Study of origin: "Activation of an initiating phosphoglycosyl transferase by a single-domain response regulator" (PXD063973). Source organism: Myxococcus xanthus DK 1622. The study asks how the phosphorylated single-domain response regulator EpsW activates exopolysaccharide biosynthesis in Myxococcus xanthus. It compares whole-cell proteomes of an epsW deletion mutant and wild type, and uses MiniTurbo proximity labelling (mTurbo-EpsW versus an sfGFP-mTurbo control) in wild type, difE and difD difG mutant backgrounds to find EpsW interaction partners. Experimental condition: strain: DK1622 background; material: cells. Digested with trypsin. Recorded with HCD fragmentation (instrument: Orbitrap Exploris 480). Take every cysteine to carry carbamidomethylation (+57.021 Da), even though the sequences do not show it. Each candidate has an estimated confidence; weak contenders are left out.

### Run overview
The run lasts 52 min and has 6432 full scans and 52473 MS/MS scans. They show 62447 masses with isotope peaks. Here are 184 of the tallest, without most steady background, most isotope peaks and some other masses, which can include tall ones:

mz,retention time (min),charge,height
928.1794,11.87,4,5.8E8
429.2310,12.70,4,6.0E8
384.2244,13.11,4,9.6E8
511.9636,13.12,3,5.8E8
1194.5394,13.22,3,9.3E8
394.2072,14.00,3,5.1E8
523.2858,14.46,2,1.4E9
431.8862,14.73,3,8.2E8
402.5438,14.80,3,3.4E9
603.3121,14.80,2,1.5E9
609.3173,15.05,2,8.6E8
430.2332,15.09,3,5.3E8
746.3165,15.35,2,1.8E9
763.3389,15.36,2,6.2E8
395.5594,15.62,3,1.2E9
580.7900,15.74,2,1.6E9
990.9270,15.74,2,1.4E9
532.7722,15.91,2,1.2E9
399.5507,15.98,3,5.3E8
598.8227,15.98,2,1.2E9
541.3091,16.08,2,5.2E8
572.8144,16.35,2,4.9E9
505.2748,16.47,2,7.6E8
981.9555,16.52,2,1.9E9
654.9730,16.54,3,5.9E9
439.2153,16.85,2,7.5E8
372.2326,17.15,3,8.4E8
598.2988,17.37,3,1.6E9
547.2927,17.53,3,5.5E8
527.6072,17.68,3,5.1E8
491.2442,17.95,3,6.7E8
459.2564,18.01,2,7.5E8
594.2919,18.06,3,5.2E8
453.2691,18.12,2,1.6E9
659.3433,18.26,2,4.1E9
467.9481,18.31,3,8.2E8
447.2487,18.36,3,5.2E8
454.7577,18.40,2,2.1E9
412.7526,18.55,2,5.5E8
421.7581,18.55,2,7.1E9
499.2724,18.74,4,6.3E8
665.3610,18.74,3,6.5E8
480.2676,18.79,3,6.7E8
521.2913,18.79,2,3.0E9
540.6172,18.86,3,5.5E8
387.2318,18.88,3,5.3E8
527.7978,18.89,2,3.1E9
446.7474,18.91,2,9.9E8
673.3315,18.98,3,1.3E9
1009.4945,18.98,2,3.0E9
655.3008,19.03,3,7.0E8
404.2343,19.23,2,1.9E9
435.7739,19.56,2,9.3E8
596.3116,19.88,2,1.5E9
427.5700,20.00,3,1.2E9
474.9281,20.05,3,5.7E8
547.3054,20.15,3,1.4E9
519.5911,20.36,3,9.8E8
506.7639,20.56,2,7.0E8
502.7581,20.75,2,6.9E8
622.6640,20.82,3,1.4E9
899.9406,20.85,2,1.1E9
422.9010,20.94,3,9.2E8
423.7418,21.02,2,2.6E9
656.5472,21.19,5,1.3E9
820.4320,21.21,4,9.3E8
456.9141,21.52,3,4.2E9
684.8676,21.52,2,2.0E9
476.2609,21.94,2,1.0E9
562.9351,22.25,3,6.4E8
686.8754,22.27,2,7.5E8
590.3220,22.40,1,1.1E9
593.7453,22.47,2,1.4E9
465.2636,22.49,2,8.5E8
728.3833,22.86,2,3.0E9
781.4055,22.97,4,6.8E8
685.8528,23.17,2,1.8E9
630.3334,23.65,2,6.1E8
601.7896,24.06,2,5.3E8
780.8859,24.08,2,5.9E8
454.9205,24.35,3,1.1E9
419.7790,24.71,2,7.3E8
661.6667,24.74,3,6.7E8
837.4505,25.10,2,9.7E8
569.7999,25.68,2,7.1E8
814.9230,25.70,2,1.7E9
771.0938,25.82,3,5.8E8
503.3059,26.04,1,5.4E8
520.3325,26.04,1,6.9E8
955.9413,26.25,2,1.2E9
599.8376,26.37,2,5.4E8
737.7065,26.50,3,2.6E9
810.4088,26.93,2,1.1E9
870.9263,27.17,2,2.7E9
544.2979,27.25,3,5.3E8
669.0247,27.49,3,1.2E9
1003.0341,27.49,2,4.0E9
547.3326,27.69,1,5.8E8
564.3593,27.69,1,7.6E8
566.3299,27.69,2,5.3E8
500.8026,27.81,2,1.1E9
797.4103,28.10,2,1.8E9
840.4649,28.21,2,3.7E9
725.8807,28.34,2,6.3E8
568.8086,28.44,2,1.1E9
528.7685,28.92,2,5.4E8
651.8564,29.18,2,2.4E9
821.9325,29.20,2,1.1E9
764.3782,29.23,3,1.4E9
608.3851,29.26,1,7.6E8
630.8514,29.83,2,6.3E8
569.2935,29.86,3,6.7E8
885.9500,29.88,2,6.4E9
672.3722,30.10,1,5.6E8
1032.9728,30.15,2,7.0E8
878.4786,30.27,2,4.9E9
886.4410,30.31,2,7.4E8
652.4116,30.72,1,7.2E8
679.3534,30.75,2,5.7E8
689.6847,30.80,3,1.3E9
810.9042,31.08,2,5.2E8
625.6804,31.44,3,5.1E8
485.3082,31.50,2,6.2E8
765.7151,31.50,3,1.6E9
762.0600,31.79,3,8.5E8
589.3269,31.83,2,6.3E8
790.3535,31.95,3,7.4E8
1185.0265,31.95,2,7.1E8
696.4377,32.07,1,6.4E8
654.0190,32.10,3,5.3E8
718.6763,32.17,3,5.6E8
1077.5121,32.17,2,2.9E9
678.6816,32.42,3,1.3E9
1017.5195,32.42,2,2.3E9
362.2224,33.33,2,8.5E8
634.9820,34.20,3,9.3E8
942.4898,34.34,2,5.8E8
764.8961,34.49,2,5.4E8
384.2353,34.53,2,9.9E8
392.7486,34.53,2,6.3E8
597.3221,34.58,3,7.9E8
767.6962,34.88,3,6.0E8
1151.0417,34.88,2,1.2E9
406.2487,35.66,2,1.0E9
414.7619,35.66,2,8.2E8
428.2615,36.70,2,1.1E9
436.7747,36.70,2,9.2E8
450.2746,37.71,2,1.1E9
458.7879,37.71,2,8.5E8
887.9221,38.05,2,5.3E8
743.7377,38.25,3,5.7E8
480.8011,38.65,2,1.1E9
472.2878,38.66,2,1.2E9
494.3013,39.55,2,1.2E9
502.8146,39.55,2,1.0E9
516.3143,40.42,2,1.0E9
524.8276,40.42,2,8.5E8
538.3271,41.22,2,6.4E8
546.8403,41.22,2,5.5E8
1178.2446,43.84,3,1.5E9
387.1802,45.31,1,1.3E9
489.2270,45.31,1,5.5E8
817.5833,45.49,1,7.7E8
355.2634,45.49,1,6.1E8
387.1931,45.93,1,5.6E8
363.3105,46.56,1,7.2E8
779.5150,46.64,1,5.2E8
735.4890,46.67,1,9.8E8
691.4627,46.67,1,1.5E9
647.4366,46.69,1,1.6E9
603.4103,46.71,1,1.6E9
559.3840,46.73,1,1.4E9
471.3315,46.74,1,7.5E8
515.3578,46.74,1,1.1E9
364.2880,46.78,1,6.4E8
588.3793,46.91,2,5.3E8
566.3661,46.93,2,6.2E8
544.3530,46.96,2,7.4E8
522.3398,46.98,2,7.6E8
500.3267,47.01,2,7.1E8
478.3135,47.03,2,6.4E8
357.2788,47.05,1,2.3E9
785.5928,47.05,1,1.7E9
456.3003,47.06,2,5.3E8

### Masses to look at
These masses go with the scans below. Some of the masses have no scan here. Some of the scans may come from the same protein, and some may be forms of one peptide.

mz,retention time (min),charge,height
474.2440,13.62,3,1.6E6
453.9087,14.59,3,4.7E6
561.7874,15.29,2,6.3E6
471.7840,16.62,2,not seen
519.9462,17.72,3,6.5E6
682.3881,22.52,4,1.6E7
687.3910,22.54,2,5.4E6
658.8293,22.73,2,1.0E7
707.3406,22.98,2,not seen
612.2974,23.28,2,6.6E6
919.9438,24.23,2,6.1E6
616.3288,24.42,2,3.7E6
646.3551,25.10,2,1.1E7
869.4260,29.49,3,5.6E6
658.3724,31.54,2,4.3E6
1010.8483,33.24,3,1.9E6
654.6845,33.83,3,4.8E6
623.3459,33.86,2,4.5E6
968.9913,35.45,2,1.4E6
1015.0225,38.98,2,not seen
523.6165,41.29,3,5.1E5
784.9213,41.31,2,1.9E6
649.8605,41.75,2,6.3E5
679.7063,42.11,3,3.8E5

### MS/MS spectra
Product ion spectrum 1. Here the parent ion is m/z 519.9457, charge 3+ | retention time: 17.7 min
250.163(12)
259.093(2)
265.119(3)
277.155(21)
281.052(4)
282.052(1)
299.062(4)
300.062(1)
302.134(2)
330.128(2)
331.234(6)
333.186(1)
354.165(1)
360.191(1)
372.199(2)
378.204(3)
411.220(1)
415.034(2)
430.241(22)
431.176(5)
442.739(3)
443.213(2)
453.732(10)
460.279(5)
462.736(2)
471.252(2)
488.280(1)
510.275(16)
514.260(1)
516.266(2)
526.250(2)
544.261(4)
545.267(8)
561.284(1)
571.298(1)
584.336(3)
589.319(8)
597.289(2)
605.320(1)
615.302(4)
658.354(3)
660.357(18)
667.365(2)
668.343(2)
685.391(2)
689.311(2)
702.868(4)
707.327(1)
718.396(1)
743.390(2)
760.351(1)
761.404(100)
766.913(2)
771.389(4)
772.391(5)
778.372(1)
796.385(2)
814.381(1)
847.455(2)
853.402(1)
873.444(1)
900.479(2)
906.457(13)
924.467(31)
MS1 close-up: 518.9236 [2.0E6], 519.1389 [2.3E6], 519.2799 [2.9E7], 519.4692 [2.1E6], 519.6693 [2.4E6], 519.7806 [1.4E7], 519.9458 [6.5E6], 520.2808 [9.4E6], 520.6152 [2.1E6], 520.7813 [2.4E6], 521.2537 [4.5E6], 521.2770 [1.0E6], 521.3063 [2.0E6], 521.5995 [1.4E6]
Suggested sequence: GKDVALTTNIDPSAR - very likely, 90%
Assignments: y3 at 333.186 | y4 at 430.241 | b5 at 471.252 | y5 at 545.267 | y11-NH3++ at 571.298 | b6 at 584.336 | y6 at 658.354 | b7-H2O at 667.365 | b7 at 685.391 | y7 at 772.391 | y8 at 873.444 | b9 at 900.479
Another precursor seems to contribute: IYTAEELAK, charge 2, m/z 519.28; its peaks: b2 at 277.155 | y3 at 331.234 | b3 at 378.204 | y4 at 460.279 | y5 at 589.319 | y6 at 660.357 | b6 at 707.327 | y7 at 761.404 | y8 at 924.467

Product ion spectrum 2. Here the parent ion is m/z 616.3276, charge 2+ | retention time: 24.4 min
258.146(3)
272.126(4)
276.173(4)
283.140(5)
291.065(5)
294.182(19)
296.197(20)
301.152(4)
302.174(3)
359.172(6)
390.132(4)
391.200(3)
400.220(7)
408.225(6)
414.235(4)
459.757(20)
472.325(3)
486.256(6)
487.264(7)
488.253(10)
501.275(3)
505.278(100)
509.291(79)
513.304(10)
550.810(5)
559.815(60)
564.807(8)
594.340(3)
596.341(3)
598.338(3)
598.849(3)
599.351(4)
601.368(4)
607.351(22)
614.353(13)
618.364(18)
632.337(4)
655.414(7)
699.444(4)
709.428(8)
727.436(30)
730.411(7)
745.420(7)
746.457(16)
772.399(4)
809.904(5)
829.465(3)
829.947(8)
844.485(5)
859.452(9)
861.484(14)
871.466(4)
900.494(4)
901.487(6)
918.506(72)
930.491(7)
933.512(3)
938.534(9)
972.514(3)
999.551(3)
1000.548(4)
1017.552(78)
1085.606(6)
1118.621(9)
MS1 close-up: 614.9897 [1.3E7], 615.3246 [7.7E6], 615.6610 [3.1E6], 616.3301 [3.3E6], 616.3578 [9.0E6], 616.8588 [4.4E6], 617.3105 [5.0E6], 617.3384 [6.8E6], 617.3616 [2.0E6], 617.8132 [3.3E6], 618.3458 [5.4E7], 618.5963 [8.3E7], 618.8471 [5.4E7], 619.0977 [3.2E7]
Suggested sequence: TLSAEEEALLR - very likely, 90%
Assignments: b3 at 302.174 | y4 at 472.325 | y5 at 601.368 | y6 at 730.411 | y7 at 859.452 | y8 at 930.491
Another precursor seems to contribute: LTVGDKIPNFK, charge 2, m/z 616.36; its peaks: y2 at 294.182 | y3 at 408.225 | b5 at 486.256 | y4 at 505.278 | b6 at 614.353 | y5 at 618.364 | b7 at 727.436 | y6 at 746.457 | y7 at 861.484 | y8 at 918.506 | b9 at 938.534 | b10 at 1085.606 | y10 at 1118.621

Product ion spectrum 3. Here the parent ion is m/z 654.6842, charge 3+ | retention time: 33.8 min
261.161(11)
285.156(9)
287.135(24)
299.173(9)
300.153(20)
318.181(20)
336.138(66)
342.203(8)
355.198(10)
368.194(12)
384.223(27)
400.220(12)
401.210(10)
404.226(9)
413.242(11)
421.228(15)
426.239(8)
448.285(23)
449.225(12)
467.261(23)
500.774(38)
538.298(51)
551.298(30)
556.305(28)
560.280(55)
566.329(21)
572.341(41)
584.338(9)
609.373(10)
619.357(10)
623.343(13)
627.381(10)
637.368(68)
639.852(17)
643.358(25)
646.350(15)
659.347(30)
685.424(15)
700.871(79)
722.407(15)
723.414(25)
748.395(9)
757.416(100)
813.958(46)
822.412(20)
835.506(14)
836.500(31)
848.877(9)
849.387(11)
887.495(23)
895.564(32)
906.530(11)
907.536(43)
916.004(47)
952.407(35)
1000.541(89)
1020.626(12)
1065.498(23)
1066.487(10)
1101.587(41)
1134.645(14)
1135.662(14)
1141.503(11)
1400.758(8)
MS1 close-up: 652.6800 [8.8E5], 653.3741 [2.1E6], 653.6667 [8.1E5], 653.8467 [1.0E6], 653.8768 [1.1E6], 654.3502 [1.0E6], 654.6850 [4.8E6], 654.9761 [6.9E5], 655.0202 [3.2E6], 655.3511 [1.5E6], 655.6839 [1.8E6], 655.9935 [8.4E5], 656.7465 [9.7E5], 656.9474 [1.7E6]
Suggested sequence: MGFLLDAITPEKLETQR - near certain, 99%
Assignments: internal LDA at 300.153 | internal GFL at 318.181 | b3 at 336.138 | internal LLD at 342.203 | internal PEK at 355.198 | y3 at 404.226 | internal LLDA at 413.242 | a4 at 421.228 | b4 at 449.225 | y8++ at 500.774 | y9++ at 551.298 | y11++ at 643.358 | y5 at 646.350 | y12++ at 700.871 | y13++ at 757.416 | y14++ at 813.958 | y15++ at 887.495 | y16++ at 916.004 | y8 at 1000.541 | y9 at 1101.587 | y12 at 1400.758
Another precursor seems to contribute: TANLAIVFTDIK, charge 2, m/z 653.37; its peaks: b3 at 287.135 | b4 at 400.220 | b6 at 584.338 | y5 at 623.343 | y6 at 722.407 | y8 at 906.530

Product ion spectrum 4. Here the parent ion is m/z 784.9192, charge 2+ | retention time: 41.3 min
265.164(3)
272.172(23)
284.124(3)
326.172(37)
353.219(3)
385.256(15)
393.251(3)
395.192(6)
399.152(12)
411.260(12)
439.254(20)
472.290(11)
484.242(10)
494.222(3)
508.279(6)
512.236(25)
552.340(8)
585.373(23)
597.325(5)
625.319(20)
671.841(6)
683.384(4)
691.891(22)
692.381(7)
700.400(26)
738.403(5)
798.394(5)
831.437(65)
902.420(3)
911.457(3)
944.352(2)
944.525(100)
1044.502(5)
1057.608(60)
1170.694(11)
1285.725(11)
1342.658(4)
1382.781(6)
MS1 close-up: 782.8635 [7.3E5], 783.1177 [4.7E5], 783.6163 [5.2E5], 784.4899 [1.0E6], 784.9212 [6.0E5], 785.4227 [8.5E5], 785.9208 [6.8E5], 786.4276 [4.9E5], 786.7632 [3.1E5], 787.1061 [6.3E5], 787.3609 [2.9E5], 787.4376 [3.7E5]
Suggested sequence: DAPDLILMDLSLPR - near certain, 99%
Assignments: y2 at 272.172 | b3 at 284.124 | internal PDL at 326.172 | y3 at 385.256 | b4 at 399.152 | internal LSLP at 411.260 | internal PDLI at 439.254 | y4 at 472.290 | a5 at 484.242 | b5-H2O at 494.222 | b5 at 512.236 | internal PDLIL at 552.340 | y5 at 585.373 | a6 at 597.325 | b6 at 625.319 | internal PDLILM at 683.384 | y12++ at 691.891 | y6 at 700.400 | b7 at 738.403 | y7 at 831.437 | y8 at 944.525 | y9 at 1057.608 | y10 at 1170.694 | y11 at 1285.725 | y12 at 1382.781

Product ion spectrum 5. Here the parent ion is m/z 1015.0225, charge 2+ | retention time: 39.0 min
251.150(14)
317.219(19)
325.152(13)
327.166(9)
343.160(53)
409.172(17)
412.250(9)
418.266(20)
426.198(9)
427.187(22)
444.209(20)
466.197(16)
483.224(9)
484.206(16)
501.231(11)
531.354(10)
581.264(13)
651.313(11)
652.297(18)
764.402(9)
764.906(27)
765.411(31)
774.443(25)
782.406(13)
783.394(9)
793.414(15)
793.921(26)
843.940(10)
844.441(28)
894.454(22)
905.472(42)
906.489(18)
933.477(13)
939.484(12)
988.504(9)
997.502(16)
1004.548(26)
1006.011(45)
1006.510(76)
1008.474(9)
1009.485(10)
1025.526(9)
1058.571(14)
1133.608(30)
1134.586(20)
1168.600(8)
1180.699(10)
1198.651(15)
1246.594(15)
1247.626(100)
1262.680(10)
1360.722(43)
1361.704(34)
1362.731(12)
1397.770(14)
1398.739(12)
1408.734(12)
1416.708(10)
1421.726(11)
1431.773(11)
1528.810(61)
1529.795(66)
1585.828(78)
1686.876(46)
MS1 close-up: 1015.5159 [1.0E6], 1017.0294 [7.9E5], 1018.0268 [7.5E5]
Suggested sequence: no peptide assigned

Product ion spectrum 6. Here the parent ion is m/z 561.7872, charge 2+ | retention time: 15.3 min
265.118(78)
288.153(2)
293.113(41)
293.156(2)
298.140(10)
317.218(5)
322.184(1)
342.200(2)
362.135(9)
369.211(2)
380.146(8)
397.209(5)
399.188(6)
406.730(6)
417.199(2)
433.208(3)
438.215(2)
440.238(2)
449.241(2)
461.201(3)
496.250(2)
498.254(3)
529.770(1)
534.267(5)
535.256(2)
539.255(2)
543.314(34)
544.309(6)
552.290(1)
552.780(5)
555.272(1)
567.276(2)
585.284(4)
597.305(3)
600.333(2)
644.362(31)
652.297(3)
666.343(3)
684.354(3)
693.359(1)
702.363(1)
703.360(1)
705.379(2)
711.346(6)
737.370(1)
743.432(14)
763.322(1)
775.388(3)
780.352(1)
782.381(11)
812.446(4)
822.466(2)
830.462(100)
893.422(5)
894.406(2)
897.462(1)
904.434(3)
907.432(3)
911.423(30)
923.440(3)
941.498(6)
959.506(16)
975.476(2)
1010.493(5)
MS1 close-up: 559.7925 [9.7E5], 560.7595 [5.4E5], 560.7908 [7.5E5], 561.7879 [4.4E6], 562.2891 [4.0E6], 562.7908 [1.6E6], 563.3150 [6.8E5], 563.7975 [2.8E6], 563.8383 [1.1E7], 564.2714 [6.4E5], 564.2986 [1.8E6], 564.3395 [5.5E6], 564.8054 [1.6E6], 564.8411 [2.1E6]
Suggested sequence: YESVTPEAVK - near certain, 99%
Assignments: a2 at 265.118 | internal SVT at 288.153 | b2 at 293.113 | internal PEA at 298.140 | y3 at 317.218 | b3-H2O at 362.135 | b3 at 380.146 | internal PEAV at 397.209 | internal TPEA at 399.188 | y8-H2O++ at 406.730 | internal ESVT at 417.199 | b4-H2O at 461.201 | y5 at 543.314 | precursor-H2O++ at 552.780 | y6 at 644.362 | y7 at 743.432 | y8-H2O at 812.446 | y8 at 830.462 | y9-H2O at 941.498 | y9 at 959.506

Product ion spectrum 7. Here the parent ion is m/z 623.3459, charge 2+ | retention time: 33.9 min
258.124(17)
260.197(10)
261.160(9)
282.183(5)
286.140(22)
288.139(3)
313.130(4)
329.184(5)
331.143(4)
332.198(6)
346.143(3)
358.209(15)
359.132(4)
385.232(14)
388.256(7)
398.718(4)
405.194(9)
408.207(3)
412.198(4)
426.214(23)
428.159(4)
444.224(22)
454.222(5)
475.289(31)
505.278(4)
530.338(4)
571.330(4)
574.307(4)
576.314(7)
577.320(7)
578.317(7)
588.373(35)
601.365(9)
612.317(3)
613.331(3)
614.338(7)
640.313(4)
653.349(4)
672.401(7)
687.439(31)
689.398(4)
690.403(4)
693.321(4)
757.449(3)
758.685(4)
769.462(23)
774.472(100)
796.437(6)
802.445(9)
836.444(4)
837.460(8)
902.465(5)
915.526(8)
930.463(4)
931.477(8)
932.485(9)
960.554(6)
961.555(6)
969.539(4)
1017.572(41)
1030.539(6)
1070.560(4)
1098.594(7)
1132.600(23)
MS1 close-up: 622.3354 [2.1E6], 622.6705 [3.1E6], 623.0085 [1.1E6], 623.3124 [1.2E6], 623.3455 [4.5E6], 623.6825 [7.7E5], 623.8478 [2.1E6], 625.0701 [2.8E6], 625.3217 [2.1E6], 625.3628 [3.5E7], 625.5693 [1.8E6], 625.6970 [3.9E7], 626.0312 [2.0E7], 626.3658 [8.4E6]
Suggested sequence: LDGWSVLSQLK - near certain, 99%
Assignments: y2 at 260.197 | b3 at 286.140 | internal GWS-H2O at 313.130 | internal LSQ at 329.184 | internal GWS at 331.143 | y3 at 388.256 | y4 at 475.289 | y5 at 588.373 | precursor-H2O++ at 614.338 | b6-H2O at 640.313 | y6 at 687.439 | y7-NH3 at 757.449 | y7 at 774.472 | y8 at 960.554 | y8 M+1 at 961.555 | y9 at 1017.572 | y10 at 1132.600
Another precursor seems to contribute: VDRIEPYGVFLAFPGGK, charge 3, m/z 622.34; its peaks: y4 at 358.209 | y5 at 505.278 | y6 at 576.314 | b5 at 613.331 | y7 at 689.398 | b8 at 930.463

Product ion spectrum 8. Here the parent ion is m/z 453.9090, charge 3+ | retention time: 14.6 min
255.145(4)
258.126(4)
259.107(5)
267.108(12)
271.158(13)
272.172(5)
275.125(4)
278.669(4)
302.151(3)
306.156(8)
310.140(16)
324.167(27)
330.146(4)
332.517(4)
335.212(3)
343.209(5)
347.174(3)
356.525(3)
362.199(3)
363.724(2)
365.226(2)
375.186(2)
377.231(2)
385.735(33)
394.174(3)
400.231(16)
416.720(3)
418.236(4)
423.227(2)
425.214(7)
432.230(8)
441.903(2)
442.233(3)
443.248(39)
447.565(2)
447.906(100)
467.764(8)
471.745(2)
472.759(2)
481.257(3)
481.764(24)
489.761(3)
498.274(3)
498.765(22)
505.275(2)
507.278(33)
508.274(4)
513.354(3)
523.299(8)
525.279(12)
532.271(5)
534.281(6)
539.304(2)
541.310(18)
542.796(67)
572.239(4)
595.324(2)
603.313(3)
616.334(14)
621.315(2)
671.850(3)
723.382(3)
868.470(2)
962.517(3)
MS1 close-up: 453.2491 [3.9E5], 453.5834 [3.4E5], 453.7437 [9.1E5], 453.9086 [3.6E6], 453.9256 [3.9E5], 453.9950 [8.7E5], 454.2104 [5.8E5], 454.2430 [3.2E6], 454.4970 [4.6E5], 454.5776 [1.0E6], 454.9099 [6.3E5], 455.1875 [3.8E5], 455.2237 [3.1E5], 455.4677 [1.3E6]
Suggested sequence: QFAQDTLRPGAR - near certain, 99%
Assignments: b2-H2O at 258.126 | b2-NH3 at 259.107 | y5++ at 278.669 | b3-NH3 at 330.146 | y6++ at 335.212 | b3 at 347.174 | y10+++ at 362.199 | y7++ at 385.735 | y4 at 400.231 | y8++ at 443.248 | precursor-H2O+++ at 447.906 | b8-H2O++ at 471.745 | y9-H2O++ at 498.274 | y9-NH3++ at 498.765 | y9++ at 507.278 | y10-NH3++ at 534.281 | y5-NH3 at 539.304 | y10++ at 542.796 | y11++ at 616.334 | y8-NH3 at 868.470

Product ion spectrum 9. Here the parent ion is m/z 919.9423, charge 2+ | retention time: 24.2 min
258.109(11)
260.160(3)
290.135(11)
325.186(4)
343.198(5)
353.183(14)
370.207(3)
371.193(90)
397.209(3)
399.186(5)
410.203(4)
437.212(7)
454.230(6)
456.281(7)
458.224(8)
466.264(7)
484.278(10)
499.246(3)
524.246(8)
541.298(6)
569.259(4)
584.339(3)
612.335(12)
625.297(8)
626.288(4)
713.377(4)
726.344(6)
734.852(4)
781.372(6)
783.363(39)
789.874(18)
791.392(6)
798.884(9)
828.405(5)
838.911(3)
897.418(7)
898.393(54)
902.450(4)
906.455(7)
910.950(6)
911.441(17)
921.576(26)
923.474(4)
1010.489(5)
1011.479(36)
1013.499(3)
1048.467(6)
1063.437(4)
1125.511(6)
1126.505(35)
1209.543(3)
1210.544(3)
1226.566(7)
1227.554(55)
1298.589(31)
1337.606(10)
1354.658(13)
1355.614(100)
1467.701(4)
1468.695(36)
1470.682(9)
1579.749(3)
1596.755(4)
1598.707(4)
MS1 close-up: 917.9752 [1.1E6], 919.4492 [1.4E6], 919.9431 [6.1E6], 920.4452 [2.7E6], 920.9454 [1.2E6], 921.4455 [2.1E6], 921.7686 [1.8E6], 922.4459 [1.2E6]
Suggested sequence: LEQLGATDLN[Deamidated]GTTSFDR - near certain, 99%
Assignments: internal EQ at 258.109 | internal TTS at 290.135 | a3 at 343.198 | b3-H2O at 353.183 | internal QLGA at 370.207 | b3 at 371.193 | y3 at 437.212 | a4 at 456.281 | b4-H2O at 466.264 | b4 at 484.278 | y4 at 524.246 | b5 at 541.298 | a6 at 584.339 | b6 at 612.335 | y5 at 625.297 | b7 at 713.377 | y6 at 726.344 | y14++ at 734.852 | y7 at 783.363 | y15-H2O++ at 789.874 | y15++ at 798.884 | b8 at 828.405 | y8 at 898.393 | precursor-H2O++ at 910.950 | precursor-NH3++ at 911.441 | b9-H2O at 923.474 | y9 at 1011.479 | y10 at 1126.505 | y11-H2O at 1209.543 | y11-H2O M+1 at 1210.544 | y11 at 1227.554 | y12 at 1298.589 | y13-H2O at 1337.606 | y13 at 1355.614 | y14 at 1468.695 | y15-NH3 at 1579.749 | y15 at 1596.755

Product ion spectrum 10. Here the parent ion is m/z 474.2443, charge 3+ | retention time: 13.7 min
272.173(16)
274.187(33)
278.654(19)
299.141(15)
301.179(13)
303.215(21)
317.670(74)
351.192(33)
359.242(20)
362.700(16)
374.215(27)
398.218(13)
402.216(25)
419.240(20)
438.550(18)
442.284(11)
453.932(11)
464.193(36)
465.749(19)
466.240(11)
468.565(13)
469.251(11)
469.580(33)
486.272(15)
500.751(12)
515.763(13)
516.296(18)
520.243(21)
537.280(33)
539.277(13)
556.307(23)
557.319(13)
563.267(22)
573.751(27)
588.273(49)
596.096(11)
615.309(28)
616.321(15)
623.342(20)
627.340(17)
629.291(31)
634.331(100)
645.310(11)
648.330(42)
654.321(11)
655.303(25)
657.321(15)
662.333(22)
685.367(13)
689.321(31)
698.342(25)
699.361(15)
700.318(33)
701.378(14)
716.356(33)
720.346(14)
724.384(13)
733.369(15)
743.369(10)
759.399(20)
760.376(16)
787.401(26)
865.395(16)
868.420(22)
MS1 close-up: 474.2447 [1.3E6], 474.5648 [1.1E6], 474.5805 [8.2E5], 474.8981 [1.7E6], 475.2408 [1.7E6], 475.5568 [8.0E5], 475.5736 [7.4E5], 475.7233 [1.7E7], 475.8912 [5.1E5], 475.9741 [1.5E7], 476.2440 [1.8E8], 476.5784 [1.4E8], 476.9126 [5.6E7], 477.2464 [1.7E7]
Suggested sequence: RESIETAPYGAAR - near certain, 99%
Assignments: y6++ at 317.670 | y4 at 374.215 | precursor-NH3+++ at 468.565 | b4 at 486.272 | y10-H2O++ at 515.763 | y5-NH3 at 520.243 | y5 at 537.280 | b5 at 615.309 | y6 at 634.331 | b6-H2O at 698.342 | b6 at 716.356 | a7 at 759.399 | b7 at 787.401
Another precursor seems to contribute: LERDDAPAHFPR, charge 3, m/z 475.24; its peaks: y2 at 272.173 | y3 at 419.240 | y5 at 627.340 | b5 at 629.291 | b8 at 868.420

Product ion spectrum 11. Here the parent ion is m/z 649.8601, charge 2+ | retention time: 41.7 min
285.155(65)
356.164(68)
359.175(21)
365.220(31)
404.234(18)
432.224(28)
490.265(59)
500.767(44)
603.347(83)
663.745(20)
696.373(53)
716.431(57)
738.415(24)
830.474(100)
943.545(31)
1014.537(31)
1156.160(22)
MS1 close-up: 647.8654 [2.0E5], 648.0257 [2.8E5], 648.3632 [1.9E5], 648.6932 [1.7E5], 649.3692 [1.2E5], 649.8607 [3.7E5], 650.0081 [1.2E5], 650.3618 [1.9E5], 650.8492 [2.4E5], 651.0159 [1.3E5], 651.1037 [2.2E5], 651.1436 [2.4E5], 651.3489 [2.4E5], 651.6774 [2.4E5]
Suggested sequence: [Gln->pyro-Glu]-QIMLNLLSNAAK - very likely, 90%
Assignments: b3 at 356.164 | internal MLN at 359.175 | y5 at 490.265 | y6 at 603.347 | b6 at 696.373 | y7 at 716.431 | y8 at 830.474

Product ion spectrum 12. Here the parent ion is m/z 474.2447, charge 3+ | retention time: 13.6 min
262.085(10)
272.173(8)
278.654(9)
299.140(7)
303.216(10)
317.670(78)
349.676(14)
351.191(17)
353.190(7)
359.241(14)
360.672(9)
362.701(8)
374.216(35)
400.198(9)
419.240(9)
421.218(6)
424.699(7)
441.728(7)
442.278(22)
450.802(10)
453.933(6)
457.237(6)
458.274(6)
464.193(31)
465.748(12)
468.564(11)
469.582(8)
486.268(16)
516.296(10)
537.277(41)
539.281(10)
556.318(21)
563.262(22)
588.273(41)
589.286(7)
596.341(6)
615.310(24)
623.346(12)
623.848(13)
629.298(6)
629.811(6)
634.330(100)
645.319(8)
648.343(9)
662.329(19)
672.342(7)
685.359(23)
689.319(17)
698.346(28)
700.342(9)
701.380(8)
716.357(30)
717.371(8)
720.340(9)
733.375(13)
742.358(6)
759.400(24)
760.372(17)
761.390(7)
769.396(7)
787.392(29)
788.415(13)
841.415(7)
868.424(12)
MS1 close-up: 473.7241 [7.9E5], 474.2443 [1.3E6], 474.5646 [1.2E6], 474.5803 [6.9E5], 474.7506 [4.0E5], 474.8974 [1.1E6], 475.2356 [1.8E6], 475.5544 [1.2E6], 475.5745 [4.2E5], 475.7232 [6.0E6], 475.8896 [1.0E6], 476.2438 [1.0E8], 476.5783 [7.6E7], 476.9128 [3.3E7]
The same precursor as scan 10 and at about the same time. Recurring here: scan 10's b4, b5, b6, b7, y4, y5, y6 and y6++.
Suggested sequence: RESIETAPYGAAR - near certain, 99%
Assignments: y6++ at 317.670 | b6-H2O++ at 349.676 | y7++ at 353.190 | y4 at 374.216 | a4 at 458.274 | precursor-NH3+++ at 468.564 | b4 at 486.268 | y5 at 537.277 | b5 at 615.310 | y6 at 634.330 | b6-H2O at 698.346 | b6 at 716.357 | a7 at 759.400 | b7 at 787.392

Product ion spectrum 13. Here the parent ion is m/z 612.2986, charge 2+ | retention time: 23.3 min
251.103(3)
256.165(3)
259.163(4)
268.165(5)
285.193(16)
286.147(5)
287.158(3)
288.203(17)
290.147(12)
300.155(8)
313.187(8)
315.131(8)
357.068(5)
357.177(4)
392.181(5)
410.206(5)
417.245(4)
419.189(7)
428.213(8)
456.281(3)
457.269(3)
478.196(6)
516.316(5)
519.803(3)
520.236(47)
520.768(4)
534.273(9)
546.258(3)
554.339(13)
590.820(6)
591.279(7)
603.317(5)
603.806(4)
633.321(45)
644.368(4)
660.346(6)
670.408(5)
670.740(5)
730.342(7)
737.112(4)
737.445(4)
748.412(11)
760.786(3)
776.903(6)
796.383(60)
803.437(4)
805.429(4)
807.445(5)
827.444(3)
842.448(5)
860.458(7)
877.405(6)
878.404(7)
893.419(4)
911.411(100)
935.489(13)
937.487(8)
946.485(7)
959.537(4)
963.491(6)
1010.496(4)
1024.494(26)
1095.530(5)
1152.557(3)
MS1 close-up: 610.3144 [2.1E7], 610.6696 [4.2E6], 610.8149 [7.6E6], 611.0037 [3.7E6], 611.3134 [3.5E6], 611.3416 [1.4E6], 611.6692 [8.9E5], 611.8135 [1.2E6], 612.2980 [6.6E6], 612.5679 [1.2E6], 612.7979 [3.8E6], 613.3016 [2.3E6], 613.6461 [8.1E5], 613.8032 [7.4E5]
Suggested sequence: AGALDYITEDR - near certain, 99%
Assignments: a4 at 285.193 | y2 at 290.147 | internal ALD at 300.155 | b4 at 313.187 | internal GALD at 357.177 | internal LDY at 392.181 | b5-H2O at 410.206 | y3 at 419.189 | b5 at 428.213 | y4 at 520.236 | b6 at 591.279 | y5 at 633.321 | y6 at 796.383 | y7 at 911.411 | y8 at 1024.494 | y9 at 1095.530 | y10 at 1152.557

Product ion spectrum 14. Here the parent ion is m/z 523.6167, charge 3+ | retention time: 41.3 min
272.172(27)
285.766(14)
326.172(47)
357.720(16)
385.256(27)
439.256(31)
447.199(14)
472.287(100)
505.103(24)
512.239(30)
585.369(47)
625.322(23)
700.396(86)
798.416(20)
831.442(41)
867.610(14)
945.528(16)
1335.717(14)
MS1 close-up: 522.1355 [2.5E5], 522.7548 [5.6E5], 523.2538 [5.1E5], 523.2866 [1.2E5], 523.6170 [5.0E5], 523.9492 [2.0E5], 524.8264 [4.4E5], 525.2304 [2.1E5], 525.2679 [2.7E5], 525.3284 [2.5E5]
Same neutral mass as scan 4, at another charge and at about the same time. The peaks in common include that scan's b5, b6, y2, y3, y4, y5, y6 and y7.
Suggested sequence: DAPDLILMDLSLPR - near certain, 99%
Assignments: y2 at 272.172 | internal PDL at 326.172 | y3 at 385.256 | internal PDLI at 439.256 | y4 at 472.287 | b5 at 512.239 | y5 at 585.369 | b6 at 625.322 | y6 at 700.396 | y7 at 831.442

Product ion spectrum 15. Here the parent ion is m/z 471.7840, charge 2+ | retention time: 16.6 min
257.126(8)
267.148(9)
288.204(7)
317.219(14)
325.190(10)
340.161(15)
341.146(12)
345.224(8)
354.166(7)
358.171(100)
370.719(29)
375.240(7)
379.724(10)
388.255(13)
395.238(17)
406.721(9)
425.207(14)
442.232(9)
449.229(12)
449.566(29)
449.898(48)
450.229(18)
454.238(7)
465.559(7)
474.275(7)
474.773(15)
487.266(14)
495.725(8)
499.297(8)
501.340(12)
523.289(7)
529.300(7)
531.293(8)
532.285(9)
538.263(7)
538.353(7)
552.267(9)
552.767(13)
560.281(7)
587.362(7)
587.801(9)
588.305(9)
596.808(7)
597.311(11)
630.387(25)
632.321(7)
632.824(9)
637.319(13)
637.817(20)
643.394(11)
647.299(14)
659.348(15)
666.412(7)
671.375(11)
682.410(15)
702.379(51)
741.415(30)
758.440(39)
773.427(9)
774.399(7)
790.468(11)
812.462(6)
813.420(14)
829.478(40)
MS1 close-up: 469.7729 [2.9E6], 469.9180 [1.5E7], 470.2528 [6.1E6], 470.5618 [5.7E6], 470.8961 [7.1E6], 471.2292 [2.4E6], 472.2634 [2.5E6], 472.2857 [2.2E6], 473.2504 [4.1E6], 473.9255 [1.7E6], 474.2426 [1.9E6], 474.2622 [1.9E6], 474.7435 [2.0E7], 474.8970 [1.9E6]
Suggested sequence: LAQELAVAK - near certain, 99%
Assignments: y3 at 317.219 | y7-H2O++ at 370.719 | y7++ at 379.724 | y4 at 388.255 | b4-NH3 at 425.207 | b4 at 442.232 | y5 at 501.340 | y6 at 630.387 | y7-NH3 at 741.415 | y7 at 758.440 | y8 at 829.478

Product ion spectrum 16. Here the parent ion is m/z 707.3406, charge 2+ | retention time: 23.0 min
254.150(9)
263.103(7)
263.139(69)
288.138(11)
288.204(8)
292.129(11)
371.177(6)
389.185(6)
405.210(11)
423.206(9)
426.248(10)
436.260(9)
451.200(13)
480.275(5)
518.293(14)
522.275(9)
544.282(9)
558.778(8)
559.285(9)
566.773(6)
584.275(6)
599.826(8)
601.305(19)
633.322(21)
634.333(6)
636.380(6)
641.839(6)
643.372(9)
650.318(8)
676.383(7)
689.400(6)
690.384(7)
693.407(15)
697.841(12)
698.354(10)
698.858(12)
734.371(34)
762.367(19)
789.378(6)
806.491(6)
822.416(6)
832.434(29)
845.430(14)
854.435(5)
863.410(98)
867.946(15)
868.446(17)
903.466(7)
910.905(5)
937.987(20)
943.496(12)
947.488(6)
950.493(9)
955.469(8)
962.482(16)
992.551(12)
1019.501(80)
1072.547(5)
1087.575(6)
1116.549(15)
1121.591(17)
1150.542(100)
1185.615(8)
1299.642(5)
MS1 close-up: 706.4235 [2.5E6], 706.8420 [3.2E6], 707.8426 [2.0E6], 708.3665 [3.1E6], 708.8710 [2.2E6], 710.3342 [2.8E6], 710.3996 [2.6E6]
Suggested sequence: YVMGVTEDITER at M+1 - near certain, 99%
Assignments: b2 at 263.139 | internal VMG at 288.138 | internal MGVT at 389.185 | y3 at 405.210 | y7-H2O++ at 423.206 | b4 at 451.200 | y4 at 518.293 | y10-H2O++ at 566.773 | y5 at 633.322 | precursor-H2O++ at 697.841 | y6 at 762.367 | y7 at 863.410 | y8 at 962.482 | y9 at 1019.501 | y10 at 1150.542

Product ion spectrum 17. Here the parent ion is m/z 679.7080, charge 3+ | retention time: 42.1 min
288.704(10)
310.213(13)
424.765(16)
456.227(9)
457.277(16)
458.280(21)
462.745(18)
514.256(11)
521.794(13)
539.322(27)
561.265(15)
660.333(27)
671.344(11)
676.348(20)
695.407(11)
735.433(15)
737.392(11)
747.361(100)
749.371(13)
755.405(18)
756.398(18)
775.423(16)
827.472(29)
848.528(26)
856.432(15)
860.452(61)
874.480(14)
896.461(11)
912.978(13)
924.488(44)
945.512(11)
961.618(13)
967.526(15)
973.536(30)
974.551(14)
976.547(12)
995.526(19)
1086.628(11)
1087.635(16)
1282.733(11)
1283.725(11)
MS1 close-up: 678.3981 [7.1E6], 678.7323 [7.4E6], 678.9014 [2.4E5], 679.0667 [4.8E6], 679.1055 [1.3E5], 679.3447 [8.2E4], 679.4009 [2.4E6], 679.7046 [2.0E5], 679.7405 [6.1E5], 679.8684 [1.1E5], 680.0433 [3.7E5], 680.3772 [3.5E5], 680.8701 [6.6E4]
Suggested sequence: SEPSLAGIPVILISVEEQR - very likely, 90%
Assignments: internal IPV at 310.213 | b5 at 514.256 | internal PSLAGI at 539.322 | y4 at 561.265 | y5 at 660.333 | b8-H2O at 737.392 | y6 at 747.361 | b8 at 755.405 | y7 at 860.452 | y8 at 973.536 | y9 at 1086.628 | y11 at 1282.733

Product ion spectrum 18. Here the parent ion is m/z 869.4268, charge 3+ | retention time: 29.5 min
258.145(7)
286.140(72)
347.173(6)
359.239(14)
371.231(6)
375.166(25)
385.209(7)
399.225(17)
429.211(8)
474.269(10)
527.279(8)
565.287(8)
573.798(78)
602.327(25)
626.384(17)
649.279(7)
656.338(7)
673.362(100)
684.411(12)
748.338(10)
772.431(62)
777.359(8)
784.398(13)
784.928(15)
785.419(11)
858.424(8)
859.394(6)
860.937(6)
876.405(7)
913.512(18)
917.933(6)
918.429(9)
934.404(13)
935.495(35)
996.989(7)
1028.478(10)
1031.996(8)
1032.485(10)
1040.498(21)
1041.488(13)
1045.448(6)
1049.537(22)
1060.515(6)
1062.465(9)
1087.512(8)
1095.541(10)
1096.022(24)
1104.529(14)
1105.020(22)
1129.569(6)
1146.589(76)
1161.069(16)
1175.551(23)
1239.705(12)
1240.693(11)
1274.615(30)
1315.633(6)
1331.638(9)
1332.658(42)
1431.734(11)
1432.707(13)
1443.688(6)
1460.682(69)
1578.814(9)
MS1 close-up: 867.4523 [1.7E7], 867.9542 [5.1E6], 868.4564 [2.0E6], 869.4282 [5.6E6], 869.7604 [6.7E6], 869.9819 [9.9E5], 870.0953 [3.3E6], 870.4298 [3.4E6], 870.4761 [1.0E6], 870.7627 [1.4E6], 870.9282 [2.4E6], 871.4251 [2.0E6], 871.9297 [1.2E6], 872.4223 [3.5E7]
Suggested sequence: ADVLQSYNHFVGEPNYVAQDLAR - near certain, 99%
Assignments: a3 at 258.145 | b3 at 286.140 | y3 at 359.239 | a4 at 371.231 | internal PNY at 375.166 | b4 at 399.225 | y4 at 474.269 | b5 at 527.279 | y10-NH3++ at 565.287 | y10++ at 573.798 | y5 at 602.327 | y6-NH3 at 656.338 | y6 at 673.362 | y7 at 772.431 | y15++ at 858.424 | b16++ at 917.933 | b16++ M+1 at 918.429 | y8 at 935.495 | y17++ at 996.989 | b9 at 1028.478 | y18-NH3++ at 1031.996 | y18++ at 1040.498 | y9 at 1049.537 | y19-NH3++ at 1096.022 | y19++ at 1104.529 | y10-NH3 at 1129.569 | y10 at 1146.589 | y20++ at 1161.069 | b10 at 1175.551 | b11 at 1274.615 | y12-NH3 at 1315.633 | b12 at 1331.638 | y12 at 1332.658 | y13 at 1431.734 | b13 at 1460.682

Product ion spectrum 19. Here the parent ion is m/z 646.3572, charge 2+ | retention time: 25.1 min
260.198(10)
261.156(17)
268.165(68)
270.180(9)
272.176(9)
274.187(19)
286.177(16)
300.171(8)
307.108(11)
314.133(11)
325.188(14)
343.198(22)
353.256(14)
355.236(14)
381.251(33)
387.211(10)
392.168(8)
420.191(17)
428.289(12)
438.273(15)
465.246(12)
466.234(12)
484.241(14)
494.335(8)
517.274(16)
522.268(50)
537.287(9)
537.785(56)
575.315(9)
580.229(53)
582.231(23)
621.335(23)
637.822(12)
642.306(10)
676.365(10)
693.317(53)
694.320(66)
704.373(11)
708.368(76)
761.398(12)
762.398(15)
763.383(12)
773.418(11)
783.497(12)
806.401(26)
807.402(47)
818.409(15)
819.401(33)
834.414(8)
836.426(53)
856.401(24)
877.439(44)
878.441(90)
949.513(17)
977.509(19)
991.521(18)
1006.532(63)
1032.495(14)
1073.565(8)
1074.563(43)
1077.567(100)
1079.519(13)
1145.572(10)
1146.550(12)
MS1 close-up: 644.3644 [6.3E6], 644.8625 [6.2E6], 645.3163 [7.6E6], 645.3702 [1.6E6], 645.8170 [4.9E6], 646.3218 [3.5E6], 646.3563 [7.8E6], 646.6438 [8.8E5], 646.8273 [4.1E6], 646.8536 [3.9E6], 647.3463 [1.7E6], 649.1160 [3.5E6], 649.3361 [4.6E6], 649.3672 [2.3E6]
Suggested sequence: TLAGLQSVGGFGGK - very likely, 90%
Assignments: y3 at 261.156 | b3-H2O at 268.165 | b3 at 286.177 | b4-H2O at 325.188 | b4 at 343.198 | internal LAGL at 355.236 | b5-H2O at 438.273 | y5 at 465.246 | y6 at 522.268 | y7 at 621.335 | y8 at 708.368 | y9-H2O at 818.409 | y9-NH3 at 819.401 | y9 at 836.426 | y10 at 949.513 | y11 at 1006.532 | y12 at 1077.567
Another precursor seems to contribute: SEPVAIIGMGCR, charge 2, m/z 645.32; its peaks: b3 at 314.133 | y3 at 392.168 | b5 at 484.241 | y5 at 580.229 | y6 at 693.317 | y7 at 806.401 | y8 at 877.439 | y10 at 1073.565

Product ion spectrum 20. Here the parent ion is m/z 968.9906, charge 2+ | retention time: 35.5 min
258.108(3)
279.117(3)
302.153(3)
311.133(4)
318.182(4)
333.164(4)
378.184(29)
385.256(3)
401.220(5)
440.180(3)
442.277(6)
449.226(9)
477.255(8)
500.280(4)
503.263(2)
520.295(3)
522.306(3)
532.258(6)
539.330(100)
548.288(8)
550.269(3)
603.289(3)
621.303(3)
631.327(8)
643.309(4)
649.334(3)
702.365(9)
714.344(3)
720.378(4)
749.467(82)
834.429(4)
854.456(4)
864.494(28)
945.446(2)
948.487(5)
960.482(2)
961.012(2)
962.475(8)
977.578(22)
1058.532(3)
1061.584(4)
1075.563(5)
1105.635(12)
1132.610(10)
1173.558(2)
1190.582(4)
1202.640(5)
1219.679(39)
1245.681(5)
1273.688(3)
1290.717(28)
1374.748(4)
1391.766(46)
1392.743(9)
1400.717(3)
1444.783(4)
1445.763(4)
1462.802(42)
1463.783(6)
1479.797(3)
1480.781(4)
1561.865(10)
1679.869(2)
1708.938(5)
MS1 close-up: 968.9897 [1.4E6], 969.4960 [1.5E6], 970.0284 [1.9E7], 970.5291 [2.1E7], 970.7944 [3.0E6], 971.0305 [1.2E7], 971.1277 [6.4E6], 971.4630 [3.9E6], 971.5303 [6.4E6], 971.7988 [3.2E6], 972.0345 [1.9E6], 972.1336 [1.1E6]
Suggested sequence: EQAESFIAIDTEILETK - very likely, 90%
Assignments: b2 at 258.108 | b3-H2O at 311.133 | b4-H2O at 440.180 | y8 at 948.487 | precursor-NH3++ at 960.482 | y9 at 1061.584 | y10 at 1132.610 | y11 at 1245.681 | y12-H2O at 1374.748 | y12 at 1392.743 | y13 at 1479.797 | y15 at 1679.869

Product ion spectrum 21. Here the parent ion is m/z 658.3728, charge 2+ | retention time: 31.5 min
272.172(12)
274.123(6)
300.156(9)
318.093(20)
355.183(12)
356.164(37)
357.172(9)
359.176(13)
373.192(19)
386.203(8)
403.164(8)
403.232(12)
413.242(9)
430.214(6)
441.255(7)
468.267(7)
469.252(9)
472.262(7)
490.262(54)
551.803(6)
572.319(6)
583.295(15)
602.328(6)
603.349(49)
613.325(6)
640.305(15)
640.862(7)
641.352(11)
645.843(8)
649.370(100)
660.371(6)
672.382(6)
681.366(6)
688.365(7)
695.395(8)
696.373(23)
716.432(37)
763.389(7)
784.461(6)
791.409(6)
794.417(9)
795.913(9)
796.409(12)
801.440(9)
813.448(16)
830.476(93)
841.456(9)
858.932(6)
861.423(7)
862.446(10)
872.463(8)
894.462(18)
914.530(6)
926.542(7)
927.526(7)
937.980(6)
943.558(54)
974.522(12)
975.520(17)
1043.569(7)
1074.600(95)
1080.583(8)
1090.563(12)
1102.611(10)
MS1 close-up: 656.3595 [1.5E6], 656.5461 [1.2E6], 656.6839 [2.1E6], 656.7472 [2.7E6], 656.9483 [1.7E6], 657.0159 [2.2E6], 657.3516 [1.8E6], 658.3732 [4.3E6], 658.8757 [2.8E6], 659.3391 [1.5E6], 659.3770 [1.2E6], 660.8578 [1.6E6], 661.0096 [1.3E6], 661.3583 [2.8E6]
Relative to scan 11, this peptide measures about 17.03 Da heavier. Shared peaks include scan 11's y5, y6, y7 and y8. Moved by the same mass: scan 11's b3 to 373.192.
Suggested sequence: QIMLNLLSNAAK - near certain, 99%
Assignments: b3-H2O at 355.183 | b3-NH3 at 356.164 | internal MLN at 359.176 | b3 at 373.192 | y4-NH3 at 386.203 | y4 at 403.232 | b4-H2O at 468.267 | b4-NH3 at 469.252 | internal IMLN at 472.262 | y5 at 490.262 | b5-NH3 at 583.295 | y6 at 603.349 | precursor-H2O++ at 649.370 | b6-H2O at 695.395 | b6-NH3 at 696.373 | y7 at 716.432 | y8-NH3 at 813.448 | y8 at 830.476 | y9-NH3 at 926.542 | y9 at 943.558 | y10 at 1074.600 | b10-H2O at 1080.583
Another precursor seems to contribute: SDDMYASIDLAMDKIER, charge 3, m/z 658.30; its peaks: b3 at 318.093 | y5 at 660.371 | y6 at 791.409 | y7 at 862.446 | y9 at 1090.563

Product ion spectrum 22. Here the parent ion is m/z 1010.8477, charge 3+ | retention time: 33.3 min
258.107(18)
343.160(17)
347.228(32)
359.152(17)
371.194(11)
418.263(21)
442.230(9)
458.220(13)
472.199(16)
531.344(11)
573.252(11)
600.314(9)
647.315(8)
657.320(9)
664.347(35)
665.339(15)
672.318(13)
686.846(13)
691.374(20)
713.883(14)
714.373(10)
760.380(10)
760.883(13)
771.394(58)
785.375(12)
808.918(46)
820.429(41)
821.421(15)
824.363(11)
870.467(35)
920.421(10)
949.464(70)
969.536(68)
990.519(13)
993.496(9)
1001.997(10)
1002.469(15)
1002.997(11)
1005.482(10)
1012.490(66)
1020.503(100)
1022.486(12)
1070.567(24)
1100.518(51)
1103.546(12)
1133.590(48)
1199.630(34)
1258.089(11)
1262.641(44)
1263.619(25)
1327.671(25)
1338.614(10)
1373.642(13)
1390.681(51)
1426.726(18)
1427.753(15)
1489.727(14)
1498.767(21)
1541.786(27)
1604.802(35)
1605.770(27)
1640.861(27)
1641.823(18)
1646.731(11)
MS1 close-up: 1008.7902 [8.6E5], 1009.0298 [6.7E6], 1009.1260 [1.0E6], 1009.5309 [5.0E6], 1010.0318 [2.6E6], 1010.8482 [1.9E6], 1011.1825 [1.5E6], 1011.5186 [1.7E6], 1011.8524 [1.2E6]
Suggested sequence: IESGRVEVVTEQVDVQELAEECLATVK - near certain, 99%
Assignments: internal EQ at 258.107 | internal QVD at 343.160 | y3 at 347.228 | internal TEQ at 359.152 | internal QEL at 371.194 | y4 at 418.263 | internal QVDV at 442.230 | internal VTEQ at 458.220 | y5 at 531.344 | b11++ at 600.314 | b12++ at 664.347 | y12-H2O++ at 686.846 | y6 at 691.374 | b13++ at 713.883 | b7 at 771.394 | y7 at 820.429 | b8 at 870.467 | y8 at 949.464 | b9 at 969.536 | y9 at 1020.503 | y18-H2O++ at 1022.486 | b10 at 1070.567 | y10 at 1133.590 | b11 at 1199.630 | y11 at 1262.641 | b12 at 1327.671 | y12-NH3 at 1373.642 | y12 at 1390.681 | b13 at 1426.726 | y13 at 1489.727 | b14 at 1541.786 | y14 at 1604.802 | b15 at 1640.861

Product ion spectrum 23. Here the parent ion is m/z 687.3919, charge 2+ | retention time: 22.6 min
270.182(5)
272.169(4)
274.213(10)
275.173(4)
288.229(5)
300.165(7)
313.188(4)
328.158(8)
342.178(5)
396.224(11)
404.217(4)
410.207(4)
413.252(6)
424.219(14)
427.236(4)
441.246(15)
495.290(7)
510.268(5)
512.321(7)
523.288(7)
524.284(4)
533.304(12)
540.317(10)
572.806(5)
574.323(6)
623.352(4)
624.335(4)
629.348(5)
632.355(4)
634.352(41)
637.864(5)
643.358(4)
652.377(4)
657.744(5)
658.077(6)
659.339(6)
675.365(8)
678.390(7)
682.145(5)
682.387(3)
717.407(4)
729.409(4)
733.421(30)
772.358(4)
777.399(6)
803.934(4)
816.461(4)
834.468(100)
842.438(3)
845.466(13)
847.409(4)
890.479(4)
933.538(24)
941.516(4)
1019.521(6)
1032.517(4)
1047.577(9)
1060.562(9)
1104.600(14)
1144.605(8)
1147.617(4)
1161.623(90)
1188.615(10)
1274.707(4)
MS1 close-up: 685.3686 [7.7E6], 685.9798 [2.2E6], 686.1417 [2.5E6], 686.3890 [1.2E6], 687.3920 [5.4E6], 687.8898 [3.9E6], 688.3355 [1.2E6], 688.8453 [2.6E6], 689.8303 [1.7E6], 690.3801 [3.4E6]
Suggested sequence: VLGGNVTVTSTLGR - near certain, 99%
Assignments: b3 at 270.182 | internal LGGN at 342.178 | a5 at 413.252 | b5-NH3 at 424.219 | b5 at 441.246 | a6 at 512.321 | b6-NH3 at 523.288 | y5 at 533.304 | b6 at 540.317 | y12-NH3++ at 572.806 | b7-H2O at 623.352 | b7-NH3 at 624.335 | y13-NH3++ at 629.348 | y6 at 634.352 | precursor-H2O++ at 678.390 | y7 at 733.421 | y8-H2O at 816.461 | y8 at 834.468 | y9 at 933.538 | y10 at 1047.577 | y11 at 1104.600 | y12-NH3 at 1144.605 | y12 at 1161.623 | y13 at 1274.707
Another precursor seems to contribute: ALGASQGLSALEQK, charge 2, m/z 686.88; its peaks: y2 at 275.173 | b4 at 313.188 | y3 at 404.217 | y6 at 675.365 | y10 at 1060.562 | y12 at 1188.615

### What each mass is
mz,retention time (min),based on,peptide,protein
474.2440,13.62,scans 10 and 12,RESIETAPYGAAR,Peptidase M16 (A0AAE6FU87)
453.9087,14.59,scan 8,QFAQDTLRPGAR,Peptidase M16 (A0AAE6FU87)
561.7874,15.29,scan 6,YESVTPEAVK,Peptidase M16 (A0AAE6FU87)
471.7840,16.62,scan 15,LAQELAVAK,histidine kinase (Q1DEC4)
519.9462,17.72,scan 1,GKDVALTTNIDPSAR,histidine kinase (Q1DEC4)
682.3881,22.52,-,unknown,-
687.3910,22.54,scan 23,VLGGNVTVTSTLGR,histidine kinase (Q1DEC4)
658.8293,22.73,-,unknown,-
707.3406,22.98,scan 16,YVMGVTEDITER at M+1,histidine kinase (Q1DEC4)
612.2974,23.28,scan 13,AGALDYITEDR,histidine kinase (Q1DEC4)
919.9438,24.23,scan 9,LEQLGATDLN[Deamidated]GTTSFDR,Peptidase M16 (A0AAE6FU87)
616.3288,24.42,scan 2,TLSAEEEALLR,histidine kinase (Q1DEC4)
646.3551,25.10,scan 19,TLAGLQSVGGFGGK,Peptidase M16 (A0AAE6FU87)
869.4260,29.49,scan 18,ADVLQSYNHFVGEPNYVAQDLAR,Peptidase M16 (A0AAE6FU87)
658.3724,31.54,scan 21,QIMLNLLSNAAK,histidine kinase (Q1DEC4)
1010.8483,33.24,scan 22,IESGRVEVVTEQVDVQELAEECLATVK,histidine kinase (Q1DEC4)
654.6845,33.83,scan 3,MGFLLDAITPEKLETQR,Peptidase M16 (A0AAE6FU87)
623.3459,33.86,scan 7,LDGWSVLSQLK,histidine kinase (Q1DEC4)
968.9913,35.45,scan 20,EQAESFIAIDTEILETK,histidine kinase (Q1DEC4)
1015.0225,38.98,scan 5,unknown,-
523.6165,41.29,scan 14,DAPDLILMDLSLPR,histidine kinase (Q1DEC4)
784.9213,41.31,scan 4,DAPDLILMDLSLPR,histidine kinase (Q1DEC4)
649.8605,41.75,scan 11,[Gln->pyro-Glu]-QIMLNLLSNAAK,histidine kinase (Q1DEC4)
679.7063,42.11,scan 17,SEPSLAGIPVILISVEEQR,histidine kinase (Q1DEC4)

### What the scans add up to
- Scans 1, 2, 4, 7, 11, 13, 14, 15, 16, 17, 20, 21, 22 and 23: 12 peptides of histidine kinase (MXAN_0733, Q1DEC4). These scans cover residues 107-117, 203-219, 253-264, 326-334, 415-441, 446-460, 471-482, 550-563, 663-692, 813-823 and 901-914 of its 981 residues.
- Scans 3, 6, 8, 9, 10, 12, 18 and 19: 7 peptides of Peptidase M16 (BHS09_00035, A0AAE6FU87). These scans cover residues 106-122, 145-161, 169-181 and 391-449 of its 470 residues.